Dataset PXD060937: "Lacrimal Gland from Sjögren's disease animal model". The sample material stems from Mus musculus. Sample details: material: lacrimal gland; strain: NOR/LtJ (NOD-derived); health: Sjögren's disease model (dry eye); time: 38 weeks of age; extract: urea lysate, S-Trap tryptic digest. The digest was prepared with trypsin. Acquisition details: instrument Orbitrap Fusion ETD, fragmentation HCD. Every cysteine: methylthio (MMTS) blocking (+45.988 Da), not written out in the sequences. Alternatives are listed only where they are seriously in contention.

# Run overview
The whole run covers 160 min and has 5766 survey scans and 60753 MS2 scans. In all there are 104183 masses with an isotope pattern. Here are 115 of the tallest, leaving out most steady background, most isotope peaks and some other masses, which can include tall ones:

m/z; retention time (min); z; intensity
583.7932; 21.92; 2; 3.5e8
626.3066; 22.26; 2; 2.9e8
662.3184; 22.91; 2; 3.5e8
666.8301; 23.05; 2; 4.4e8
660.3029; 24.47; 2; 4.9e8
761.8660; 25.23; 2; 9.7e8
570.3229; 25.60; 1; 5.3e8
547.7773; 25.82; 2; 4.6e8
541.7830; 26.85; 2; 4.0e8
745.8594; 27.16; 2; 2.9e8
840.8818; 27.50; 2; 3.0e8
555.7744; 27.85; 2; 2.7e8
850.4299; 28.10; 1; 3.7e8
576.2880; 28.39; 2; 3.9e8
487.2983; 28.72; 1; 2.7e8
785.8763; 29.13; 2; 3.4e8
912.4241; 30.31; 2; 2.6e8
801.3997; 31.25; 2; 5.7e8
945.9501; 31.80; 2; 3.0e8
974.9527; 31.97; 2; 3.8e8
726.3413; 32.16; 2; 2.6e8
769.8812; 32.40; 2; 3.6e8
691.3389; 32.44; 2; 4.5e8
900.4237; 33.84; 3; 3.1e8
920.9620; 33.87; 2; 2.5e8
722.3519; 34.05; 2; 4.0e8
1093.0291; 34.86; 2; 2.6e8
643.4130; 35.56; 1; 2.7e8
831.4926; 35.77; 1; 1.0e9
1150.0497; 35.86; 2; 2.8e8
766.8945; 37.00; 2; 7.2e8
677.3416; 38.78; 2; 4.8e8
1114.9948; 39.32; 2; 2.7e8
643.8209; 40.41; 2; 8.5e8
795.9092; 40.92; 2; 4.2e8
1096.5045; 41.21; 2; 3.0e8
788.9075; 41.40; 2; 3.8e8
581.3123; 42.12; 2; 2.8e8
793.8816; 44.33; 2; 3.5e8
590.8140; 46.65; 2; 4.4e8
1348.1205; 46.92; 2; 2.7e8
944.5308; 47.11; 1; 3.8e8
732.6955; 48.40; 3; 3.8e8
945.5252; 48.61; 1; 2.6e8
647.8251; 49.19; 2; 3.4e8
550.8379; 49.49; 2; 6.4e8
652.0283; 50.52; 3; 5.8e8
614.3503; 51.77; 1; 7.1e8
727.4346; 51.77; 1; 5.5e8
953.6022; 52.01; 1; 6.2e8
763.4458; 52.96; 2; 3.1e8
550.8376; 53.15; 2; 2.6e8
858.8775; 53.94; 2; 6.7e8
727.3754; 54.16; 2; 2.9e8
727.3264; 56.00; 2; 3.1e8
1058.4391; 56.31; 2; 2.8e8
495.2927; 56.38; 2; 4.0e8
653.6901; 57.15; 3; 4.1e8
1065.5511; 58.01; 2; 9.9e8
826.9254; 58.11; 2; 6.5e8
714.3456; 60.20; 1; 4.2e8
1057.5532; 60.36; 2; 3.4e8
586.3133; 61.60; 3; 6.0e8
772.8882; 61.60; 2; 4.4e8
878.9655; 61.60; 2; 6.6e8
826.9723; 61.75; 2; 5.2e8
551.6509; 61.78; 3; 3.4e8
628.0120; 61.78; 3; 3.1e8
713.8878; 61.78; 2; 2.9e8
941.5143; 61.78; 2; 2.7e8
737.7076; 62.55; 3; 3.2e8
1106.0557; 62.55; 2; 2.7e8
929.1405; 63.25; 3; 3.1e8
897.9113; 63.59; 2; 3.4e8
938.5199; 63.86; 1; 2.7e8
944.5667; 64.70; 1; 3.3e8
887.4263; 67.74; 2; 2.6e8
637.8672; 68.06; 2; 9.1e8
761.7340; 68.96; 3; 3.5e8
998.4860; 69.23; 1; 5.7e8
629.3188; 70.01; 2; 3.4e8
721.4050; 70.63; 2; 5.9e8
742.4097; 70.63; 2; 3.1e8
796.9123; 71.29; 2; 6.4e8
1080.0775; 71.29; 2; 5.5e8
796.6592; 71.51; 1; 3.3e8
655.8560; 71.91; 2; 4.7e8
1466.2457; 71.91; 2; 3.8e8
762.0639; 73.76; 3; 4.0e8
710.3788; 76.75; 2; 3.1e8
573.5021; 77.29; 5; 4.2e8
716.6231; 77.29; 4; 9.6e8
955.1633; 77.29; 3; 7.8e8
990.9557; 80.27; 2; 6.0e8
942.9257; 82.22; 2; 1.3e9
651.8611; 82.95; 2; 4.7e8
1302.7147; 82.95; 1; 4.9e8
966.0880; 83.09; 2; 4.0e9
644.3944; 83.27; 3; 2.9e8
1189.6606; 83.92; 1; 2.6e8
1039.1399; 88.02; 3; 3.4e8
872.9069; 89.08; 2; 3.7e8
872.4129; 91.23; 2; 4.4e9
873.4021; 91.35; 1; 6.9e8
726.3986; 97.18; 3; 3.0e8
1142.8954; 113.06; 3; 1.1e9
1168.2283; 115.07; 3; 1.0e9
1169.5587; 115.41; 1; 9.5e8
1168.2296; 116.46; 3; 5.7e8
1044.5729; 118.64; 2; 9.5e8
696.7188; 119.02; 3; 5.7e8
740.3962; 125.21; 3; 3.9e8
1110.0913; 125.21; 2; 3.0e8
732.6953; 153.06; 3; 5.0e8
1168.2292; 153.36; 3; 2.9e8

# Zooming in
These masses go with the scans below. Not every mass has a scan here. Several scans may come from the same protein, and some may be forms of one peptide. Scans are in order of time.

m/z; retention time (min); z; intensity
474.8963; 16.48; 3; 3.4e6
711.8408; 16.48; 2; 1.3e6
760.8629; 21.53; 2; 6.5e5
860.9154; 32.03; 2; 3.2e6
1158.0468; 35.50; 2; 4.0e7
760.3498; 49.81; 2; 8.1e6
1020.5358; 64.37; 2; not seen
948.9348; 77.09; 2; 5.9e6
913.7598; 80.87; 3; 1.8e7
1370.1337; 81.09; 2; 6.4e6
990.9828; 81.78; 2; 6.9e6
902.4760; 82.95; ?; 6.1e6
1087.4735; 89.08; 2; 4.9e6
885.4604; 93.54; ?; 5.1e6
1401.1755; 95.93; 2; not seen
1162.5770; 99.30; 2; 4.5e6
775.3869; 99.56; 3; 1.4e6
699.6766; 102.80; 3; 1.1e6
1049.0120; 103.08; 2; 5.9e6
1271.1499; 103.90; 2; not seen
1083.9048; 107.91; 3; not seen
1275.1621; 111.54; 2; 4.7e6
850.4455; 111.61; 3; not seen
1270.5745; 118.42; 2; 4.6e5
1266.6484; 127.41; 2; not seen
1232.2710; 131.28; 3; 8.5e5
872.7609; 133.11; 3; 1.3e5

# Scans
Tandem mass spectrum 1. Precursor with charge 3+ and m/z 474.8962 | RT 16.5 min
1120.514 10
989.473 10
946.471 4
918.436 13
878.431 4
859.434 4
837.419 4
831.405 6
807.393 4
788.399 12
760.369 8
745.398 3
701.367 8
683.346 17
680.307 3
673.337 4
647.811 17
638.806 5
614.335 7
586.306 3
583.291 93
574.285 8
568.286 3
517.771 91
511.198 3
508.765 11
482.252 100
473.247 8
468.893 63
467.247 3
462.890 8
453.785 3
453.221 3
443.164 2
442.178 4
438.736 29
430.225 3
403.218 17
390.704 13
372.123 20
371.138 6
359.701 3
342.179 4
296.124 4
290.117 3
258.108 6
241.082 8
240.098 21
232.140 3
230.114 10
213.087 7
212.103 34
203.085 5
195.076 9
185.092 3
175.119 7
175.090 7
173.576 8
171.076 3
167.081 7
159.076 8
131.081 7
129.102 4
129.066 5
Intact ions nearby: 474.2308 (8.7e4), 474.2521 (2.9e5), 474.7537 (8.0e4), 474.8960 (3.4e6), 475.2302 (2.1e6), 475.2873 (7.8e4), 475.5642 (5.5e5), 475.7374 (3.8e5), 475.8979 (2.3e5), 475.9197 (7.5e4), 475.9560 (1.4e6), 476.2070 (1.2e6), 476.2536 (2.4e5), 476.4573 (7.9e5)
Top hit: QEMALTCEKPVK
Posterior probability: 0.90
Source protein: Multimerin-1 (Mmrn1, B2RPV6)
Marked peaks:
482.25 y8++
517.77 y9++
583.29 y10++
647.81 y11++
258.11 b2+
129.10 y1-H2O+
946.47 y8-NH3+
473.25 y8-H2O++
508.77 y9-H2O++
574.29 y10-H2O++
638.81 y11-H2O++
240.10 b2-H2O+
241.08 b2-NH3+
371.14 b3-H2O+
372.12 b3-NH3+
442.18 b4-H2O+
230.11 a2+
468.89 precursor-H2O+++
175.09 internal MA-CO
203.09 internal MA

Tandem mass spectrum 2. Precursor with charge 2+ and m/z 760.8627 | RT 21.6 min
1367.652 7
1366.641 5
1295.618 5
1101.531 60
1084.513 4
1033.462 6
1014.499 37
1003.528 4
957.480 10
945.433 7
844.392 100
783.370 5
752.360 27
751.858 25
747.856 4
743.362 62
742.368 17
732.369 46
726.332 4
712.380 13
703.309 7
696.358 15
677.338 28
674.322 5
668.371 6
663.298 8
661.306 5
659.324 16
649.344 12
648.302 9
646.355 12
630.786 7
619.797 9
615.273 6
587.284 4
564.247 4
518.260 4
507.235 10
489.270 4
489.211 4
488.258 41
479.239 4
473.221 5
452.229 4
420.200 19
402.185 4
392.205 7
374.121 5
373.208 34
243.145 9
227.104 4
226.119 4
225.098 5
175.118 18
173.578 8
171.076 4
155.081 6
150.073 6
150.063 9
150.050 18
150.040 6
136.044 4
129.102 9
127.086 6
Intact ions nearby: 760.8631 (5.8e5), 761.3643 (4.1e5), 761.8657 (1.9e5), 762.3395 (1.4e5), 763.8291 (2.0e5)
Top hit: GPAGHSGLP[+15.9949]GADGAQGR
Posterior probability: 0.75
Close rivals: another sequence or form [0.25]
Source protein: Collagen type V alpha 3 chain (Col5a3, Q9JLI2), if the peptide is right
Marked peaks:
175.12 y1+
488.26 y5+
674.32 y7+
844.39 y9+
957.48 y10+
479.24 y10++
1014.50 y11+
1101.53 y12+
619.80 y13++
1295.62 y14+
648.30 y14++
1366.64 y15+
155.08 b2+
226.12 b3+
420.20 b5+
507.24 b6+
564.25 b7+
677.34 b8+
1033.46 b12+
1084.51 y12-NH3+
402.19 b5-H2O+
659.32 b8-H2O+
127.09 a2+
392.21 a5+
649.34 a8+
751.86 precursor-H2O++
752.36 precursor-NH3++
171.08 internal P[+15.9949]G
225.10 internal HS
1367.65 y15+ M+1

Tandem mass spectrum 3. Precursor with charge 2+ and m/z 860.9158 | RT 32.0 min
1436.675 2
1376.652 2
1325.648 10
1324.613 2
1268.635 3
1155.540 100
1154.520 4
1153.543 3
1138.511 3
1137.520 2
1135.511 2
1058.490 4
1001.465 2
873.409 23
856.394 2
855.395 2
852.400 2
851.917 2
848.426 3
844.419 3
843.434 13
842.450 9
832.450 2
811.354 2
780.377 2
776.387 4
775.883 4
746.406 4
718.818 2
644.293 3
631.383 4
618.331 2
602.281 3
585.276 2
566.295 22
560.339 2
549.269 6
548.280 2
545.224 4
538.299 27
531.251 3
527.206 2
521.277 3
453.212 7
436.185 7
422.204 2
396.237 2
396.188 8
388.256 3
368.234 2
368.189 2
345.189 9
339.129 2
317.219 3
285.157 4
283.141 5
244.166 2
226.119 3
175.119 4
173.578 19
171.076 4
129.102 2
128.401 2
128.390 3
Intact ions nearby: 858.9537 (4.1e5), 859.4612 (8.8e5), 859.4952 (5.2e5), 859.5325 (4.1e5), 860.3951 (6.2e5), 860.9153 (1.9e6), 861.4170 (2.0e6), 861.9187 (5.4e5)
Top hit: unknown

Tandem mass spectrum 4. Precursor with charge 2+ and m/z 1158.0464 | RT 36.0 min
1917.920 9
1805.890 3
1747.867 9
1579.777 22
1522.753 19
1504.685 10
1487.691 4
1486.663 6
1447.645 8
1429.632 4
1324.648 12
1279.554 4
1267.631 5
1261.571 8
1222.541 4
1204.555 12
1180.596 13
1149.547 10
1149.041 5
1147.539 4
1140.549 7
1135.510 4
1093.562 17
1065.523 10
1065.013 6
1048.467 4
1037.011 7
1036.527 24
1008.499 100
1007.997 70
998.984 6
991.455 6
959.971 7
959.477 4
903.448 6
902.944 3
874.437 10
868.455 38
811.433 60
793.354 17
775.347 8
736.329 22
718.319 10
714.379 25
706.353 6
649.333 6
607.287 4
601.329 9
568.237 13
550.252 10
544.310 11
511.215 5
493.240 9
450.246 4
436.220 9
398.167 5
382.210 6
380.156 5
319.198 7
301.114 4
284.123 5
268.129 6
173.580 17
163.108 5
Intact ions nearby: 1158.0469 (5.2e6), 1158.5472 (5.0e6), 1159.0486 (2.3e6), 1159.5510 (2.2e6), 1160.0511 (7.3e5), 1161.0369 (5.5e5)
Top hit: VTGTGTGTGTGTGTGTGTGTGTGTGTAK
Posterior probability: 0.60
Close rivals: another sequence or form [0.40]
Source protein: Putative per-hexamer repeat protein 5 (Phxr5, P08399), if the peptide is right
Marked peaks:
319.20 y3+
1008.50 y12+
1267.63 y15+
1324.65 y16+
991.46 b12+
1149.55 b14+
1447.65 b18-H2O+
1504.69 b19-H2O+
1149.04 precursor-H2O++

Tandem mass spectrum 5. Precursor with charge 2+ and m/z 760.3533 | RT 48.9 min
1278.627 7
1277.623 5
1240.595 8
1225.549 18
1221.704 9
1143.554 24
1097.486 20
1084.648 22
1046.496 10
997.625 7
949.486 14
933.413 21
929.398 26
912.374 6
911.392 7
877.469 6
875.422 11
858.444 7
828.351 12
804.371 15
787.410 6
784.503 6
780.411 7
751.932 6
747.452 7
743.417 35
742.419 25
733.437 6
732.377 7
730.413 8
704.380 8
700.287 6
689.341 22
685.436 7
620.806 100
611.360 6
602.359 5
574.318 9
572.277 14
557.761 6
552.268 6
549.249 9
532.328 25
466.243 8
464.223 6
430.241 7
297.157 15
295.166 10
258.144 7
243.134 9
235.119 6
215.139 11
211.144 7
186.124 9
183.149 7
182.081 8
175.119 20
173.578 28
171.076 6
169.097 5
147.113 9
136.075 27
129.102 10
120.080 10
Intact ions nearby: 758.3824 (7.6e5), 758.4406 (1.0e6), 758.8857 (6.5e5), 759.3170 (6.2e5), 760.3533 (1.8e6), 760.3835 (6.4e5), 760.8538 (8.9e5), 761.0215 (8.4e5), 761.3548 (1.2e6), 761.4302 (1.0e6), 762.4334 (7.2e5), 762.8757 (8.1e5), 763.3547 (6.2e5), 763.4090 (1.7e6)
Top hit: YGMNPHQTPAQLY
Posterior probability: 0.95
Source protein: Bifunctional purine biosynthesis protein ATIC (Atic, Q9CWJ9)
Marked peaks:
182.08 y1+
295.17 y2+
700.29 b6+
828.35 b7+
929.40 b8+
1097.49 b10+
549.25 b10++
1225.55 b11+
911.39 b8-H2O+
912.37 b8-NH3+
136.08 imm Y
Likely also present: YDPPLEDGAMPSAR, charge 2, m/z 759.85; its peaks: y1+ 175.12, y4+ 430.24, y7+ 689.34, y8+ 804.37, y9+ 933.41, y10+ 1046.50, y11+ 1143.55

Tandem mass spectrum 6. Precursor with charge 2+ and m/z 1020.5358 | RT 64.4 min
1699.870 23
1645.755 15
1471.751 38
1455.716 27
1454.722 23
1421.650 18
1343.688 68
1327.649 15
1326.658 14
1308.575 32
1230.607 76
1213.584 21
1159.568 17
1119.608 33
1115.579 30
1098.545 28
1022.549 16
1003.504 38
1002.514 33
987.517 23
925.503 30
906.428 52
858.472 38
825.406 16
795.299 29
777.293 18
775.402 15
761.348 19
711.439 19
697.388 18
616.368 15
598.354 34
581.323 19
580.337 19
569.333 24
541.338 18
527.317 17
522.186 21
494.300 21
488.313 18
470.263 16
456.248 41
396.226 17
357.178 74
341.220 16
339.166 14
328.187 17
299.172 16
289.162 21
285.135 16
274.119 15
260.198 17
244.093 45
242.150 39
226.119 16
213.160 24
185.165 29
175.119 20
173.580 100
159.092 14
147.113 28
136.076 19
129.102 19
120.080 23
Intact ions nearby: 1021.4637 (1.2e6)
Top hit: VLQDLQLDQENQQDLLK
Posterior probability: 0.99
Source protein: Leucine zipper transcription factor-like protein 1 (Lztfl1, Q9JHQ5)
Marked peaks:
147.11 y1+
260.20 y2+
488.31 y4+
616.37 y5+
858.47 y7+
987.52 y8+
1115.58 y9+
1230.61 y10+
1343.69 y11+
1471.75 y12+
1699.87 y14+
213.16 b2+
341.22 b3+
456.25 b4+
569.33 b5+
697.39 b6+
925.50 b8+
129.10 y1-H2O+
598.35 y5-H2O+
1098.55 y9-NH3+
1213.58 y10-NH3+
1326.66 y11-NH3+
1454.72 y12-NH3+
185.17 a2+
541.34 a5+
357.18 internal LQD
470.26 internal LQDL
1455.72 y12-NH3+ M+1

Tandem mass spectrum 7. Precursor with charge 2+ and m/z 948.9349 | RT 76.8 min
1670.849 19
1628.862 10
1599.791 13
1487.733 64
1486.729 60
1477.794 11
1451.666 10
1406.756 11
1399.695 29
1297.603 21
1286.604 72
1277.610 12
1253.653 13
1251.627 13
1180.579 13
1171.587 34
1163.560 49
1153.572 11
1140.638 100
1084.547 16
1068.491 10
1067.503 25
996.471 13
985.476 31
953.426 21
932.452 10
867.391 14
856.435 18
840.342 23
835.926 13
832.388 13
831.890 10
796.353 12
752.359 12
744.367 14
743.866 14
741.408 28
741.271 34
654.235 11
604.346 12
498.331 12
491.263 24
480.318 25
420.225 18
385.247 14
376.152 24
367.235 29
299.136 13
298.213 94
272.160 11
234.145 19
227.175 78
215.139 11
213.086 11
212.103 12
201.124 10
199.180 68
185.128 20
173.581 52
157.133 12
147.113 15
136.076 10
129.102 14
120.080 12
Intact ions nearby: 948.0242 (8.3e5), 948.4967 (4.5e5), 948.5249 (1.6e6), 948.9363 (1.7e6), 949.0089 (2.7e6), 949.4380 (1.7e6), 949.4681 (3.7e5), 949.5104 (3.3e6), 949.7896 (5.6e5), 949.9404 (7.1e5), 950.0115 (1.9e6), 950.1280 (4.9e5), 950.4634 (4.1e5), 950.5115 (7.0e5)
Top hit: FSPNSSNPIIVSCGWDK
Posterior probability: 0.90
Source protein: Small ribosomal subunit protein RACK1 (Rack1, P68040)
Marked peaks:
147.11 y1+
654.24 y5+
741.27 y6+
840.34 y7+
953.43 y8+
1163.56 y10+
1277.61 y11+
1451.67 y13+
831.89 y15++
129.10 y1-H2O+
120.08 imm F
832.39 y15++ M+1
Likely also present: LIALSIDSVEDHLAWSK, charge 2, m/z 949.01; its peaks: b2+ 227.18, y2+ 234.15, b3+ 298.21, y3+ 420.23, y4+ 491.26, b5+ 498.33, y5+ 604.35, y6+ 741.41, y7+ 856.44, y8+ 985.48, y9+ 1084.55, y11+ 1286.60, y12+ 1399.70, b13+ 1406.76, b14+ 1477.79, y13+ 1486.73, y15+ 1670.85

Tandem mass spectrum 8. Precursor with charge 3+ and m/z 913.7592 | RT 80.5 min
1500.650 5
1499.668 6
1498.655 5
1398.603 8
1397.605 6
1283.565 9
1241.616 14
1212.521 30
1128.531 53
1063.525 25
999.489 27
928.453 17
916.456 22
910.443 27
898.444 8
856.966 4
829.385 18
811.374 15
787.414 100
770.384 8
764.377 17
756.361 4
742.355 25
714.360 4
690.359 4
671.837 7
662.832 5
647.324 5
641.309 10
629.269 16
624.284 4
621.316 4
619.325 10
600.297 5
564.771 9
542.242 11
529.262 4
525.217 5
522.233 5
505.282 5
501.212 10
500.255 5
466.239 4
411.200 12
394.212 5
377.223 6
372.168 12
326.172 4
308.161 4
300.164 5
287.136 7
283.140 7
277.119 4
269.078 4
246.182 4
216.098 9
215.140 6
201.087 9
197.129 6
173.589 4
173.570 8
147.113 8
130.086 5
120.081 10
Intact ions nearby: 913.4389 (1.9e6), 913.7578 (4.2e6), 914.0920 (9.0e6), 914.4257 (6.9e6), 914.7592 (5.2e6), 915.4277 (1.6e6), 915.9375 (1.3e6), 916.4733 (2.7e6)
Top hit: AYHEQLSVAEITNACFEPANQMVK
Posterior probability: 0.99
Source protein: Tubulin alpha-1A chain (Tuba1a, P68369) (or a close relative)
Marked peaks:
147.11 y1+
246.18 y2+
377.22 y3+
505.28 y4+
619.33 y5+
690.36 y6+
787.41 y7+
394.21 y7++
916.46 y8+
1063.53 y9+
1212.52 y10+
1283.57 y11+
1397.61 y12+
1498.66 y13+
372.17 b3+
501.21 b4+
629.27 b5+
742.36 b6+
829.39 b7+
928.45 b8+
999.49 b9+
500.26 b9++
1128.53 b10+
564.77 b10++
1241.62 b11+
621.32 b11++
671.84 b12++
764.38 b14++
130.09 y1-NH3+
770.38 y7-NH3+
898.44 y8-H2O+
811.37 b7-H2O+
910.44 b8-H2O+
662.83 b12-H2O++
714.36 a6+
197.13 internal IT-H2O
201.09 internal AE
215.14 internal IT
216.10 internal TN
277.12 internal FE
283.14 internal PAN
287.14 internal TNA
411.20 internal PANQ
542.24 internal PANQM
641.31 internal PANQMV
120.08 imm F
1398.60 y12+ M+1
1499.67 y13+ M+1

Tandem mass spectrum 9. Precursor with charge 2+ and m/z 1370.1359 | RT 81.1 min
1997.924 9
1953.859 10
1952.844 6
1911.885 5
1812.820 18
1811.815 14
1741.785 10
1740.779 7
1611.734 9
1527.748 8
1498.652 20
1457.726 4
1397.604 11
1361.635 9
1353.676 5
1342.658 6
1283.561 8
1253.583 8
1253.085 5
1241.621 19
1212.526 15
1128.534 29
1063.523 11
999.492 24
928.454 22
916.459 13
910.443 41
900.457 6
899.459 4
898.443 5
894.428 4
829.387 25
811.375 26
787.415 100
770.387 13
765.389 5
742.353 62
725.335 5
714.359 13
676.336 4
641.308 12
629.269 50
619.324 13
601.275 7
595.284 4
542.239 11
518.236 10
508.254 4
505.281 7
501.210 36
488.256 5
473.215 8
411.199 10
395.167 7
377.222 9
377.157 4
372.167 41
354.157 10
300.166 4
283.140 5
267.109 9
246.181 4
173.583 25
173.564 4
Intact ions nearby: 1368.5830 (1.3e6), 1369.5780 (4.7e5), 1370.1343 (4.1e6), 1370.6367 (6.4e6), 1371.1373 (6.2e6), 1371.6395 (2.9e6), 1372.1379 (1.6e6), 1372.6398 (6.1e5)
The same neutral mass as scan 8, in a different charge state. Recurring here: scan 8's y5+, y7+, y8+, y9+, y10+, y11+, y12+ and y13+.
Top hit: AYHEQLSVAEITNACFEPANQMVK
Posterior probability: 0.99
Source protein: Tubulin alpha-1A chain (Tuba1a, P68369) (or a close relative)
Marked peaks:
246.18 y2+
377.22 y3+
505.28 y4+
619.32 y5+
787.42 y7+
916.46 y8+
1063.52 y9+
1212.53 y10+
1283.56 y11+
1397.60 y12+
1498.65 y13+
1611.73 y14+
1740.78 y15+
1811.82 y16+
1997.92 y18+
1253.09 y22++
372.17 b3+
501.21 b4+
629.27 b5+
742.35 b6+
829.39 b7+
928.45 b8+
999.49 b9+
1128.53 b10+
1241.62 b11+
1342.66 b12+
1527.75 b14+
1952.84 b17+
488.26 y4-NH3+
770.39 y7-NH3+
898.44 y8-H2O+
354.16 b3-H2O+
811.38 b7-H2O+
910.44 b8-H2O+
473.22 a4+
601.28 a5+
714.36 a6+
900.46 a8+
267.11 internal HE
283.14 internal PAN
377.16 internal HEQ-H2O
395.17 internal HEQ
411.20 internal PANQ
508.25 internal HEQL
542.24 internal PANQM
641.31 internal PANQMV
1253.58 y22++ M+1
1741.79 y15+ M+1
1812.82 y16+ M+1
1953.86 b17+ M+1

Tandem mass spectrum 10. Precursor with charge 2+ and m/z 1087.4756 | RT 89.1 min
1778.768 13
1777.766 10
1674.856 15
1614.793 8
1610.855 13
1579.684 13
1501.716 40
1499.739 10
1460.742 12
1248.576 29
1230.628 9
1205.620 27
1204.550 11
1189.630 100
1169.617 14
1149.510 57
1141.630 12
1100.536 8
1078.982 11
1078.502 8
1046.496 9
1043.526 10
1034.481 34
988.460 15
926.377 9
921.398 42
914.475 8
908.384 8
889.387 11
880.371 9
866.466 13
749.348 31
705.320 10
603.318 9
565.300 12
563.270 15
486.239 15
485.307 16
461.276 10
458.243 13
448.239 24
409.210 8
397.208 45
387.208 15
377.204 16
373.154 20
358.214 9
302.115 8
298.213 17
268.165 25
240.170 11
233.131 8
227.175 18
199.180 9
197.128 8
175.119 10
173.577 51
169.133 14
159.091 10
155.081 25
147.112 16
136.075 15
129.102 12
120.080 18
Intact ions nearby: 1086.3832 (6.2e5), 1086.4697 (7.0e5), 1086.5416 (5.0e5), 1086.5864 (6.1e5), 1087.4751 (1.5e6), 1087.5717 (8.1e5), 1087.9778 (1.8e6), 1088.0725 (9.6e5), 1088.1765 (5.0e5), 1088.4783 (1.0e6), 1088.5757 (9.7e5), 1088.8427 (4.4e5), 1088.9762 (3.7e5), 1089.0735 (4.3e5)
Top hit: RDGM[+15.9949]LGRTMDSWCIEWR
Posterior probability: 0.45
Close rivals: RDGMLGRTM[+15.9949]DSWCIEWR [0.10]; another sequence or form [0.45]
Source protein: E3 ubiquitin-protein ligase RNF135 (Rnf135, Q9CWS1), if the peptide is right
Marked peaks for the leading candidate:
175.12 y1+
603.32 y4+
1034.48 b9+
1149.51 b10+
159.09 imm W

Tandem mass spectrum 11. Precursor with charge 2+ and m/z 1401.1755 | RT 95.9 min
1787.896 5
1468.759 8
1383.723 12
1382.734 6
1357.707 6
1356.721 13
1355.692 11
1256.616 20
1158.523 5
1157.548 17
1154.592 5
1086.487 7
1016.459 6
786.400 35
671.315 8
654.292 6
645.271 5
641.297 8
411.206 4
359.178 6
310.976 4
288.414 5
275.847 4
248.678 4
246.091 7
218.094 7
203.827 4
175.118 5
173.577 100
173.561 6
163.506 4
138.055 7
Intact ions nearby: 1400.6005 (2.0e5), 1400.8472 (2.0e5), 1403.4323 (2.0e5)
Top hit: NMITGTAPLDGCILVVAANDGPMPQTR
Posterior probability: 0.90
Source protein: Elongation factor Tu, mitochondrial (Tufm, Q8BFR5)
Marked peaks:
175.12 y1+
786.40 y7+
1086.49 y10+
1157.55 y11+
1256.62 y12+
1355.69 y13+
1468.76 y14+
1787.90 y17+
246.09 b2+
359.18 b3+
671.32 b7-H2O+
218.09 a2+

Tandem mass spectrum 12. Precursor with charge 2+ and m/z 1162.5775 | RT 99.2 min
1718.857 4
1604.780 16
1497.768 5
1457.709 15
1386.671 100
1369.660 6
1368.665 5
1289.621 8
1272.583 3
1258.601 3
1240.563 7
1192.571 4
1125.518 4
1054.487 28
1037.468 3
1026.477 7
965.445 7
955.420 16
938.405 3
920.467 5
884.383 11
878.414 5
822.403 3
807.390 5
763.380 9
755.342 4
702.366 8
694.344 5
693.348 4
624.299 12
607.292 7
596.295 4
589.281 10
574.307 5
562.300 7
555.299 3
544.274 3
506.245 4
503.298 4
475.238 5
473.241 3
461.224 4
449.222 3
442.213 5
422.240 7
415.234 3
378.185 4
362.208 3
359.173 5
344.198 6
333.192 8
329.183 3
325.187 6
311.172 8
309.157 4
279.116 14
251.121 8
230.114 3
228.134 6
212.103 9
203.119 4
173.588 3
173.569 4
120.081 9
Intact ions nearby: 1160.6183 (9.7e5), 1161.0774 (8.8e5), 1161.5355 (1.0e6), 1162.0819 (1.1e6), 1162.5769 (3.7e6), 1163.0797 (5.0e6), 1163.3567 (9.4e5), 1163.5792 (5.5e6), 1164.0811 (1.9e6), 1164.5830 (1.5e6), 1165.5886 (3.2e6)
Top hit: FMVQTIFAPPNISDMEAVWK
Posterior probability: 0.99
Source protein: Vesicle-associated membrane protein-associated protein A (Vapa, Q9WV55)
Marked peaks:
333.19 y2+
503.30 y4+
763.38 y6+
878.41 y7+
965.45 y8+
1192.57 y10+
1289.62 y11+
1386.67 y12+
1457.71 y13+
1604.78 y14+
279.12 b2+
378.19 b3+
506.25 b4+
607.29 b5+
415.23 y3-NH3+
1272.58 y11-NH3+
1368.67 y12-H2O+
589.28 b5-H2O+
702.37 b6-H2O+
920.47 b8-H2O+
251.12 a2+
212.10 internal PN
228.13 internal VQ
230.11 internal QT
309.16 internal PPN
311.17 internal VQT-H2O
325.19 internal PNI
329.18 internal VQT
344.20 internal TIF-H2O
359.17 internal MVQ
362.21 internal TIF
422.24 internal PPNI
624.30 internal PPNISD
120.08 imm F
1369.66 y12-H2O+ M+1

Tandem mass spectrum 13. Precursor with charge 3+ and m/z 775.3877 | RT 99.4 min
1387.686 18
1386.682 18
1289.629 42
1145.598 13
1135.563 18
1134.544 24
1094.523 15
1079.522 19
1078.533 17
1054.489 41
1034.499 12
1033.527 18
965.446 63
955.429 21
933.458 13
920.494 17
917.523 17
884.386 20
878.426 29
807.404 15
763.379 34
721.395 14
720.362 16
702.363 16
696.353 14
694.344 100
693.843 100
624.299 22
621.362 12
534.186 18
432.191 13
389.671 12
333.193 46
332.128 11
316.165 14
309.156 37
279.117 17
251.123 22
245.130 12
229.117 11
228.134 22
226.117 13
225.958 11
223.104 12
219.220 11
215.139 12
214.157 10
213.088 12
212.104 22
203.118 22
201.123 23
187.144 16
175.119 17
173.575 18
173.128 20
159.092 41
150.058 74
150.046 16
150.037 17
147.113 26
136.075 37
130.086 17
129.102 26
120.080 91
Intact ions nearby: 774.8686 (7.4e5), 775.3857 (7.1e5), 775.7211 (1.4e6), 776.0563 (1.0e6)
The same neutral mass as scan 12, in a different charge state and at about the same time. Recurring here: scan 12's b2+, y2+, y6+, y8+, y11+ and y12+.
Top hit: FMVQTIFAPPNISDMEAVWK
Posterior probability: 0.90
Source protein: Vesicle-associated membrane protein-associated protein A (Vapa, Q9WV55)
Marked peaks:
147.11 y1+
333.19 y2+
763.38 y6+
965.45 y8+
1078.53 y9+
1289.63 y11+
1386.68 y12+
693.84 y12++
279.12 b2+
129.10 y1-H2O+
130.09 y1-NH3+
316.17 y2-NH3+
702.36 b6-H2O+
251.12 a2+
309.16 internal PPN
332.13 internal MEA
624.30 internal PPNISD
120.08 imm F
159.09 imm W
694.34 y12++ M+1
1387.69 y12+ M+1

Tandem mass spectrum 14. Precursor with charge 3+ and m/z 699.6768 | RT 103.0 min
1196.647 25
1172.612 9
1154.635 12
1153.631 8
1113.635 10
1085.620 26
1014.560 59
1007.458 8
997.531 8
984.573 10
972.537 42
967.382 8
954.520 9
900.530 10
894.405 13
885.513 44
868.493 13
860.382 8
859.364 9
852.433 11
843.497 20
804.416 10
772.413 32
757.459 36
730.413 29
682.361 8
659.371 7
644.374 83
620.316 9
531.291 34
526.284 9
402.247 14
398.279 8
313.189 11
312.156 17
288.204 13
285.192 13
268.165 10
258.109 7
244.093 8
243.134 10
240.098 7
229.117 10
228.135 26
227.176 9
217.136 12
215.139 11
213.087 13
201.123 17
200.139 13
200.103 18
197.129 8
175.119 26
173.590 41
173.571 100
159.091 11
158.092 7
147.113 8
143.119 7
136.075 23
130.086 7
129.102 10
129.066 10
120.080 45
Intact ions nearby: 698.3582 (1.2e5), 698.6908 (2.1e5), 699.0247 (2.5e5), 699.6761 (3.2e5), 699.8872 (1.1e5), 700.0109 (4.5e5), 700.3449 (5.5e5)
Top hit: INSCFSANTVEQIIENLR
Posterior probability: 0.99
Source protein: 3-hydroxyisobutyryl-CoA hydrolase, mitochondrial (Hibch, Q8QZS1)
Marked peaks:
175.12 y1+
288.20 y2+
402.25 y3+
531.29 y4+
644.37 y5+
757.46 y6+
885.51 y7+
1014.56 y8+
1113.64 y9+
228.14 b2+
158.09 y1-NH3+
868.49 y7-NH3+
997.53 y8-NH3+
200.14 a2+
120.08 imm F

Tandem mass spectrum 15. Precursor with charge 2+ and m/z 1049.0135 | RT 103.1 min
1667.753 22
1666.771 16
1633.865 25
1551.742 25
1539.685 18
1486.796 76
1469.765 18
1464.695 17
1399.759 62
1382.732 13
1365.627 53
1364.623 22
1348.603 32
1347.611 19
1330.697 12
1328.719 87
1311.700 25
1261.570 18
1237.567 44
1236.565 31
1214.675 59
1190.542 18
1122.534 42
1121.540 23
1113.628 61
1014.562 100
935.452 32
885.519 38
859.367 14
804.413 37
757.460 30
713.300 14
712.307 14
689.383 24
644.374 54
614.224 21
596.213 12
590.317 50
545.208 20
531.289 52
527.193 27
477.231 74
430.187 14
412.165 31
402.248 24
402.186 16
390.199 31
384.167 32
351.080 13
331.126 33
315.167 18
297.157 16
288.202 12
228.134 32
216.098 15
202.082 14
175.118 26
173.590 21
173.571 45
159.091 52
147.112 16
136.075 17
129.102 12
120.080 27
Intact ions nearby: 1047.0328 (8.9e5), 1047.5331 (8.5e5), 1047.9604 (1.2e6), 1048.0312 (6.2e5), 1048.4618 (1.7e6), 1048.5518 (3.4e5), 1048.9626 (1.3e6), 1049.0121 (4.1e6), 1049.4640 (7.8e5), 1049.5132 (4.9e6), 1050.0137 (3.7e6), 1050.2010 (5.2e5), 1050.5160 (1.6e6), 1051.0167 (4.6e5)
The same neutral mass as scan 14, at another charge and at about the same time. Recurring here: scan 14's y2+, y3+, y4+, y5+, y6+, y7+, y8+ and y9+.
Top hit: INSCFSANTVEQIIENLR
Posterior probability: 0.99
Source protein: 3-hydroxyisobutyryl-CoA hydrolase, mitochondrial (Hibch, Q8QZS1)
Marked peaks:
175.12 y1+
288.20 y2+
402.25 y3+
531.29 y4+
644.37 y5+
757.46 y6+
885.52 y7+
1014.56 y8+
1113.63 y9+
1214.68 y10+
1328.72 y11+
1399.76 y12+
1486.80 y13+
1633.87 y14+
935.45 y16++
228.13 b2+
315.17 b3+
1311.70 y11-NH3+
1382.73 y12-NH3+
1469.77 y13-NH3+
297.16 b3-H2O+
202.08 internal NS
216.10 internal NT
351.08 internal NSC
120.08 imm F
Likely also present: EGGWDSVQDWMDVLSGGEK, charge 2, m/z 1047.96; its peaks: y1+ 147.11, y4+ 390.20, y5+ 477.23, y6+ 590.32, y7+ 689.38, y8+ 804.41, y10+ 1121.54, y11+ 1236.57, y12+ 1364.62

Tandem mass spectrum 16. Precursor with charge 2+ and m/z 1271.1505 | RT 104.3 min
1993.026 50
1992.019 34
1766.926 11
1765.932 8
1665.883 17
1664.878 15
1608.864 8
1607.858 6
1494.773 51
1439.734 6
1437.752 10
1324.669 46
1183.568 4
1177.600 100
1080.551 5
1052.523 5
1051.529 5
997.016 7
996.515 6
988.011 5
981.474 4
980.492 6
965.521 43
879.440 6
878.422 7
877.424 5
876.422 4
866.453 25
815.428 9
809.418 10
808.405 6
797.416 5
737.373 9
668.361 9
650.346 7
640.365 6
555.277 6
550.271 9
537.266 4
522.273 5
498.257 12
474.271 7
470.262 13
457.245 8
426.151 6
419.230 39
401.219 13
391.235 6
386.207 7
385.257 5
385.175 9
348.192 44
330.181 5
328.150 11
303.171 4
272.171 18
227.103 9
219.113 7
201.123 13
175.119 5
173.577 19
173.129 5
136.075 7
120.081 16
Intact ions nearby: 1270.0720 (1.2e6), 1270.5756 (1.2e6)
Top hit: SLFAMPETGIGLFPDVGGGYFLPR
Posterior probability: 0.99
Source protein: 3-hydroxyisobutyryl-CoA hydrolase, mitochondrial (Hibch, Q8QZS1)
Marked peaks:
175.12 y1+
272.17 y2+
385.26 y3+
866.45 y8+
965.52 y9+
1080.55 y10+
1177.60 y11+
1324.67 y12+
1437.75 y13+
1494.77 y14+
1607.86 y15+
1664.88 y16+
1765.93 y17+
1992.02 y19+
996.52 y19++
201.12 b2+
348.19 b3+
419.23 b4+
550.27 b5+
330.18 b3-H2O+
401.22 b4-H2O+
173.13 a2+
391.24 a4+
522.27 a5+
219.11 internal FA
227.10 internal PE
328.15 internal PET
385.18 internal PETG
498.26 internal PETGI
555.28 internal PETGIG
120.08 imm F
136.08 imm Y
997.02 y19++ M+1
1608.86 y15+ M+1
1665.88 y16+ M+1
1766.93 y17+ M+1
1993.03 y19+ M+1
Likely also present: LCYVALDFEQEMATAASSSSLEK, charge 2, m/z 1270.07; its peaks: b3+ 426.15, y7+ 737.37, y8+ 808.41, y9+ 879.44, y10+ 980.49, y11+ 1051.53

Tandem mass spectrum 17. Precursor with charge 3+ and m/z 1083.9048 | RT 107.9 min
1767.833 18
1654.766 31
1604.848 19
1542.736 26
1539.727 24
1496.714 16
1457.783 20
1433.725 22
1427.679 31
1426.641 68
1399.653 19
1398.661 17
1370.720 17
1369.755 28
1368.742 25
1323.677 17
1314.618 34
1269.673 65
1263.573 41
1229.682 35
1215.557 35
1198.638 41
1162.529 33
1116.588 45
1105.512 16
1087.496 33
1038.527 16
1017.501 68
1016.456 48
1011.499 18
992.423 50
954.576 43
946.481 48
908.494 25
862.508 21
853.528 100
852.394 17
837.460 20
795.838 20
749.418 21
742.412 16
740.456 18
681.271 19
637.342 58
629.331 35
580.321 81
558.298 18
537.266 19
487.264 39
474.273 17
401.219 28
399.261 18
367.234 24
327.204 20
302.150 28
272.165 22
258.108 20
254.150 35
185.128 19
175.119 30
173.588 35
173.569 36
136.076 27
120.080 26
Top hit: ALSIPPNIDVLLCEQEVVADETPAVQAVLR at M+1
Posterior probability: 0.90
Source protein: ATP-binding cassette sub-family F member 1 (Abcf1, Q6P542)
Marked peaks:
175.12 y1+
853.53 y8+
954.58 y9+
1198.64 y11+
1269.67 y12+
1368.74 y13+
185.13 b2+
272.17 b3+
254.15 b3-H2O+
367.23 b4-H2O+
537.27 internal PPNID
1369.76 y13+ M+1

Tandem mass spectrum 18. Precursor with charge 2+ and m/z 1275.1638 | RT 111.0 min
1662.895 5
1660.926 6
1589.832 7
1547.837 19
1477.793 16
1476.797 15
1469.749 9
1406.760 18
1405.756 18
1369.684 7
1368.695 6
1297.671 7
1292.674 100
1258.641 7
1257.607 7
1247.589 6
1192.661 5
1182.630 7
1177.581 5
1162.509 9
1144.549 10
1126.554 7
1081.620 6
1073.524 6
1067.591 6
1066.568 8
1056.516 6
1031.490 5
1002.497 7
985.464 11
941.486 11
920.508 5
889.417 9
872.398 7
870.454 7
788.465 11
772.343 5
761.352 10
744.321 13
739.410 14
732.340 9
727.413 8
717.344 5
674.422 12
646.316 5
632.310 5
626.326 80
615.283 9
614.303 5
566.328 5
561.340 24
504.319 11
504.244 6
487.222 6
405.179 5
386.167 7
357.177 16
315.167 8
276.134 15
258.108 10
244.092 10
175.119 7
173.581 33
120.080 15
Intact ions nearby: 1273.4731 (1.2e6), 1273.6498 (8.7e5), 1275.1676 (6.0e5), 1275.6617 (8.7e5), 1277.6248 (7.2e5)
Top hit: QDIFQEQLAAIPEFMNLGPLFK
Posterior probability: 0.99
Source protein: Coatomer subunit gamma-2 (Copg2, Q9QXK3)
Marked peaks:
504.32 y4+
561.34 y5+
674.42 y6+
788.47 y7+
1066.57 y9+
1292.67 y11+
1405.76 y12+
1476.80 y13+
1547.84 y14+
1660.93 y15+
244.09 b2+
357.18 b3+
504.24 b4+
632.31 b5+
761.35 b6+
889.42 b7+
1002.50 b8+
1073.52 b9+
1144.55 b10+
487.22 b4-NH3+
614.30 b5-H2O+
615.28 b5-NH3+
744.32 b6-NH3+
985.46 b8-NH3+
1056.52 b9-NH3+
1126.55 b10-H2O+
258.11 internal QE
276.13 internal FQ
386.17 internal QEQ
405.18 internal FQE
732.34 internal PEFMNL
120.08 imm F
1406.76 y12+ M+1
1477.79 y13+ M+1
Likely also present: AALIMQVLQLTADQIAMLPPEQR, charge 2, m/z 1275.70; its peaks: y1+ 175.12, y5+ 626.33, b7+ 727.41, y6+ 739.41, y7+ 870.45, y8+ 941.49, y10+ 1182.63, y12+ 1368.70, y13+ 1469.75

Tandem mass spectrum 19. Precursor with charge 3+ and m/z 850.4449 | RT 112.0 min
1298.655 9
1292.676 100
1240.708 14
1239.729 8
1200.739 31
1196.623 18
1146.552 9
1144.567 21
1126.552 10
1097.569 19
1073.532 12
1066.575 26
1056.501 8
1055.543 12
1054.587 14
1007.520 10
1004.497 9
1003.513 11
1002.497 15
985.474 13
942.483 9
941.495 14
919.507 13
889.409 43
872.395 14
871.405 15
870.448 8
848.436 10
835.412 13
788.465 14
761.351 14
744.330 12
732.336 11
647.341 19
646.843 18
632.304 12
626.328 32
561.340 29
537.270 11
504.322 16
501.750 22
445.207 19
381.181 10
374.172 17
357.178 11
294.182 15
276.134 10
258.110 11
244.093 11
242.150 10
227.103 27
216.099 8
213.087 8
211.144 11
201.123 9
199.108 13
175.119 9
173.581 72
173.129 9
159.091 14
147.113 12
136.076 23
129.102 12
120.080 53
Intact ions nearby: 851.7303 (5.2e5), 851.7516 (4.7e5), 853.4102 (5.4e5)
Same neutral mass as scan 18, in a different charge state. Shared peaks include scan 18's b8+, b9+, b10+, y4+, y5+, y7+, y9+ and y11+.
Top hit: QDIFQEQLAAIPEFMNLGPLFK
Posterior probability: 0.99
Source protein: Coatomer subunit gamma-2 (Copg2, Q9QXK3)
Marked peaks:
147.11 y1+
294.18 y2+
504.32 y4+
561.34 y5+
788.47 y7+
919.51 y8+
1066.58 y9+
1292.68 y11+
646.84 y11++
244.09 b2+
357.18 b3+
632.30 b5+
761.35 b6+
889.41 b7+
1002.50 b8+
1073.53 b9+
1144.57 b10+
129.10 y1-H2O+
744.33 b6-NH3+
871.41 b7-H2O+
872.40 b7-NH3+
985.47 b8-NH3+
1056.50 b9-NH3+
1126.55 b10-H2O+
216.10 a2+
199.11 internal PE-CO
211.14 internal IP
227.10 internal PE
242.15 internal QL
258.11 internal QE
276.13 internal FQ
374.17 internal PEF
732.34 internal PEFMNL
120.08 imm F
647.34 y11++ M+1

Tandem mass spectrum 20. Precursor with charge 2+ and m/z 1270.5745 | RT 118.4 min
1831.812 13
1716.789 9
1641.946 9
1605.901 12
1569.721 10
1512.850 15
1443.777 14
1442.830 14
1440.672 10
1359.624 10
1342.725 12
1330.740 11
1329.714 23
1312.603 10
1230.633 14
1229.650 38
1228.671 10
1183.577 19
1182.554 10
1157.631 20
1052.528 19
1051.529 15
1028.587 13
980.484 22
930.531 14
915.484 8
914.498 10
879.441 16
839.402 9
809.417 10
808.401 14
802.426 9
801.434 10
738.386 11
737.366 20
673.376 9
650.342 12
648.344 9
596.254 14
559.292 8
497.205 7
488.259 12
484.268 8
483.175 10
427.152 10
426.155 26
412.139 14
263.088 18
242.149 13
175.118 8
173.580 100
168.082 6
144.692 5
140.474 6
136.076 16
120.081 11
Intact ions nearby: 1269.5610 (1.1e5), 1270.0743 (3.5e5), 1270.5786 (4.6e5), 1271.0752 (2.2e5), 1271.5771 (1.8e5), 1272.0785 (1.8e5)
Top hit: LCYVALDFEQEMATAASSSSLEK at M+1
Posterior probability: 0.45
Close rivals: LCYVALDFEQ[+0.9840]EMATAASSSSLEK [0.35]; another sequence or form [0.20]
Source protein: Actin, cytoplasmic 2 (Actg1, P63260) (or a close relative), if the peptide is right
Marked peaks for the leading candidate:
650.34 y6+
737.37 y7+
808.40 y8+
879.44 y9+
980.48 y10+
1051.53 y11+
1182.55 y12+
263.09 b2+
426.16 b3+
596.25 b5+
412.14 internal CYV
483.18 internal CYVA
120.08 imm F
136.08 imm Y
1052.53 y11+ M+1

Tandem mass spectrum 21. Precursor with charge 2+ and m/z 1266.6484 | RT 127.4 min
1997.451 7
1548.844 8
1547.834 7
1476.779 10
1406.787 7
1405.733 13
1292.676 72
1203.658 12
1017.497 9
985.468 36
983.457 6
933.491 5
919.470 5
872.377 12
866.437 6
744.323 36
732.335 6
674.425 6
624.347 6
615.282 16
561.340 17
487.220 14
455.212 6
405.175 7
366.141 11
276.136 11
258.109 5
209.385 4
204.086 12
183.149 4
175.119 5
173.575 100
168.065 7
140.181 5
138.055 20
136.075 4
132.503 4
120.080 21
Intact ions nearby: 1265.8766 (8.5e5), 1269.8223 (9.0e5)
Against scan 19, this peptide measures about 17.03 Da lighter. Recurring here: scan 19's y5+ and y11+. Shifted by that mass: that scan's b5+ to 615.28, b6+ to 744.32, b7+ to 872.38, b8+ to 985.47.
Top hit: [-17.0265]-QDIFQEQLAAIPEFMNLGPLFK
Posterior probability: 0.90
Source protein: Coatomer subunit gamma-2 (Copg2, Q9QXK3)
Marked peaks:
561.34 y5+
674.43 y6+
1292.68 y11+
1476.78 y13+
1547.83 y14+
487.22 b4+
615.28 b5+
744.32 b6+
872.38 b7+
985.47 b8+
258.11 internal QE
276.14 internal FQ
405.18 internal FQE
120.08 imm F
1548.84 y14+ M+1

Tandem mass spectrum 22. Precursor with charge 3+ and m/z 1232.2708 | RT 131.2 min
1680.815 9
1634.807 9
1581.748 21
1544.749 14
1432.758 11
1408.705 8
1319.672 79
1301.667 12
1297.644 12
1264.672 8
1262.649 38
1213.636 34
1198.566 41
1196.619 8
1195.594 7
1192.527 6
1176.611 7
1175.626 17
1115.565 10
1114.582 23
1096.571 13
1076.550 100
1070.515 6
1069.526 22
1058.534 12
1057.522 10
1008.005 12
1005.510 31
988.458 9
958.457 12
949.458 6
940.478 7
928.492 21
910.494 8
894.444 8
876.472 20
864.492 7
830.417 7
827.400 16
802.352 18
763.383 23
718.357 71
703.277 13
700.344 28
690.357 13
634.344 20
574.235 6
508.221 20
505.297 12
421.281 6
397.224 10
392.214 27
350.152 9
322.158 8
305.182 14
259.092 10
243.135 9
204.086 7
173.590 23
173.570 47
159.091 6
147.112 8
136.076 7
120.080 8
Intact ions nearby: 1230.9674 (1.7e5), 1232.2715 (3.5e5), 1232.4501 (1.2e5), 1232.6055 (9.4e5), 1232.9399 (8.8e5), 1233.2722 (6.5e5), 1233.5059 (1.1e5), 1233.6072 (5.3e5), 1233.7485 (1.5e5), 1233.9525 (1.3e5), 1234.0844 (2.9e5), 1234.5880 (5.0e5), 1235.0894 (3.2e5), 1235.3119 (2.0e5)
Top hit: YWGTPIPLWVSEDLEEVVCIGSVAELEELSGTK
Posterior probability: 0.99
Source protein: Isoleucine--tRNA ligase, cytoplasmic (Iars1, Q8BU30)
Marked peaks:
147.11 y1+
305.18 y3+
392.21 y4+
505.30 y5+
634.34 y6+
763.38 y7+
876.47 y8+
1005.51 y9+
1076.55 y10+
1175.63 y11+
1262.65 y12+
1319.67 y13+
1432.76 y14+
1581.75 y15+
1680.82 y16+
350.15 b2+
508.22 b4+
718.36 b6+
928.49 b8+
1114.58 b9+
1213.64 b10+
1544.75 b13+
1058.53 y10-H2O+
1301.67 y13-H2O+
700.34 b6-H2O+
910.49 b8-H2O+
1096.57 b9-H2O+
322.16 a2+
243.14 internal LE
259.09 internal EE
397.22 internal PLW
421.28 internal PIPL
136.08 imm Y
159.09 imm W

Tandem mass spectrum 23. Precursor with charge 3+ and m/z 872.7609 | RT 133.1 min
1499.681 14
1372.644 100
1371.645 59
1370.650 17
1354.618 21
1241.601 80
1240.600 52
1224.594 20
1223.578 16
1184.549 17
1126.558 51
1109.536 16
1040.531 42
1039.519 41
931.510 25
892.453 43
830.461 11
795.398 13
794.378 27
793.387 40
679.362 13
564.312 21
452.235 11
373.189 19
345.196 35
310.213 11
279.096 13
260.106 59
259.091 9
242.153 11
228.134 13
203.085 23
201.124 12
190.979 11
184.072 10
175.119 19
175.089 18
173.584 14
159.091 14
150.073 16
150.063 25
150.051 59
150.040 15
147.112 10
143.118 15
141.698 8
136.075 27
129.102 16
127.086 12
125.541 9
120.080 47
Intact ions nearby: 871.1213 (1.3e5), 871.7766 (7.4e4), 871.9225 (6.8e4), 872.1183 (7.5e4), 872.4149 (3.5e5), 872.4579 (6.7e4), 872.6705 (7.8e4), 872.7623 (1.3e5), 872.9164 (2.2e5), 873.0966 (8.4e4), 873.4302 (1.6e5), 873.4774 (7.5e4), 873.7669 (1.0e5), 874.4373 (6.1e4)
Top hit: no peptide assigned

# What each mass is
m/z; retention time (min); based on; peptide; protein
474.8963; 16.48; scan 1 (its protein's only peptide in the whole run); QEMALTCEKPVK; Mmrn1 (rests on one peptide)
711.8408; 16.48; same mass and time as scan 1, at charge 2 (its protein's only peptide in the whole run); QEMALTCEKPVK; Mmrn1 (rests on one peptide)
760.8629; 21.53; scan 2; GPAGHSGLP[+15.9949]GADGAQGR (uncertain); Col5a3, if the peptide is right
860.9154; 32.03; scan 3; unlabelled; -
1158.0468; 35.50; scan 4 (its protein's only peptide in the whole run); VTGTGTGTGTGTGTGTGTGTGTGTGTAK (uncertain); Phxr5, if the peptide is right (rests on one peptide)
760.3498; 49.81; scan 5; YGMNPHQTPAQLY; Atic
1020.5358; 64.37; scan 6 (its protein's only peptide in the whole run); VLQDLQLDQENQQDLLK; Lztfl1 (rests on one peptide)
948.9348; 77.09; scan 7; FSPNSSNPIIVSCGWDK; Rack1
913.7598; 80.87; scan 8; AYHEQLSVAEITNACFEPANQMVK; Tuba1a (or a close relative)
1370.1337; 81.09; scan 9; AYHEQLSVAEITNACFEPANQMVK; Tuba1a (or a close relative)
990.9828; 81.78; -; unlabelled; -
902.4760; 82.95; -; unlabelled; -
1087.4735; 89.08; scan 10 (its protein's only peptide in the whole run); RDGM[+15.9949]LGRTMDSWCIEWR (only a guess); Rnf135, if the peptide is right (rests on one peptide)
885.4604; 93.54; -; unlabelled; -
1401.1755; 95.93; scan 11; NMITGTAPLDGCILVVAANDGPMPQTR; Tufm
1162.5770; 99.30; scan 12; FMVQTIFAPPNISDMEAVWK; Vapa
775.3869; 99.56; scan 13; FMVQTIFAPPNISDMEAVWK; Vapa
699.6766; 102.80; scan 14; INSCFSANTVEQIIENLR; Hibch
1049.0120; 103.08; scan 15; INSCFSANTVEQIIENLR; Hibch
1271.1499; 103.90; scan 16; SLFAMPETGIGLFPDVGGGYFLPR; Hibch
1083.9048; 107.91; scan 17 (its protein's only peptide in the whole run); ALSIPPNIDVLLCEQEVVADETPAVQAVLR at M+1; Abcf1 (rests on one peptide)
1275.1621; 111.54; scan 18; QDIFQEQLAAIPEFMNLGPLFK; Copg2
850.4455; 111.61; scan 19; QDIFQEQLAAIPEFMNLGPLFK; Copg2
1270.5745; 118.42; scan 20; LCYVALDFEQEMATAASSSSLEK at M+1 (only a guess); Actg1 (or a close relative), if the peptide is right
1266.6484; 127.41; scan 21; [-17.0265]-QDIFQEQLAAIPEFMNLGPLFK; Copg2
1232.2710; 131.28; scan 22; YWGTPIPLWVSEDLEEVVCIGSVAELEELSGTK; Iars1
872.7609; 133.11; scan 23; unlabelled; -

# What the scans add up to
- Scans 14, 15 and 16: 2 peptides of 3-hydroxyisobutyryl-CoA hydrolase, mitochondrial (Hibch, Q8QZS1). These scans cover residues 162-185 and 267-284 of its 385 residues.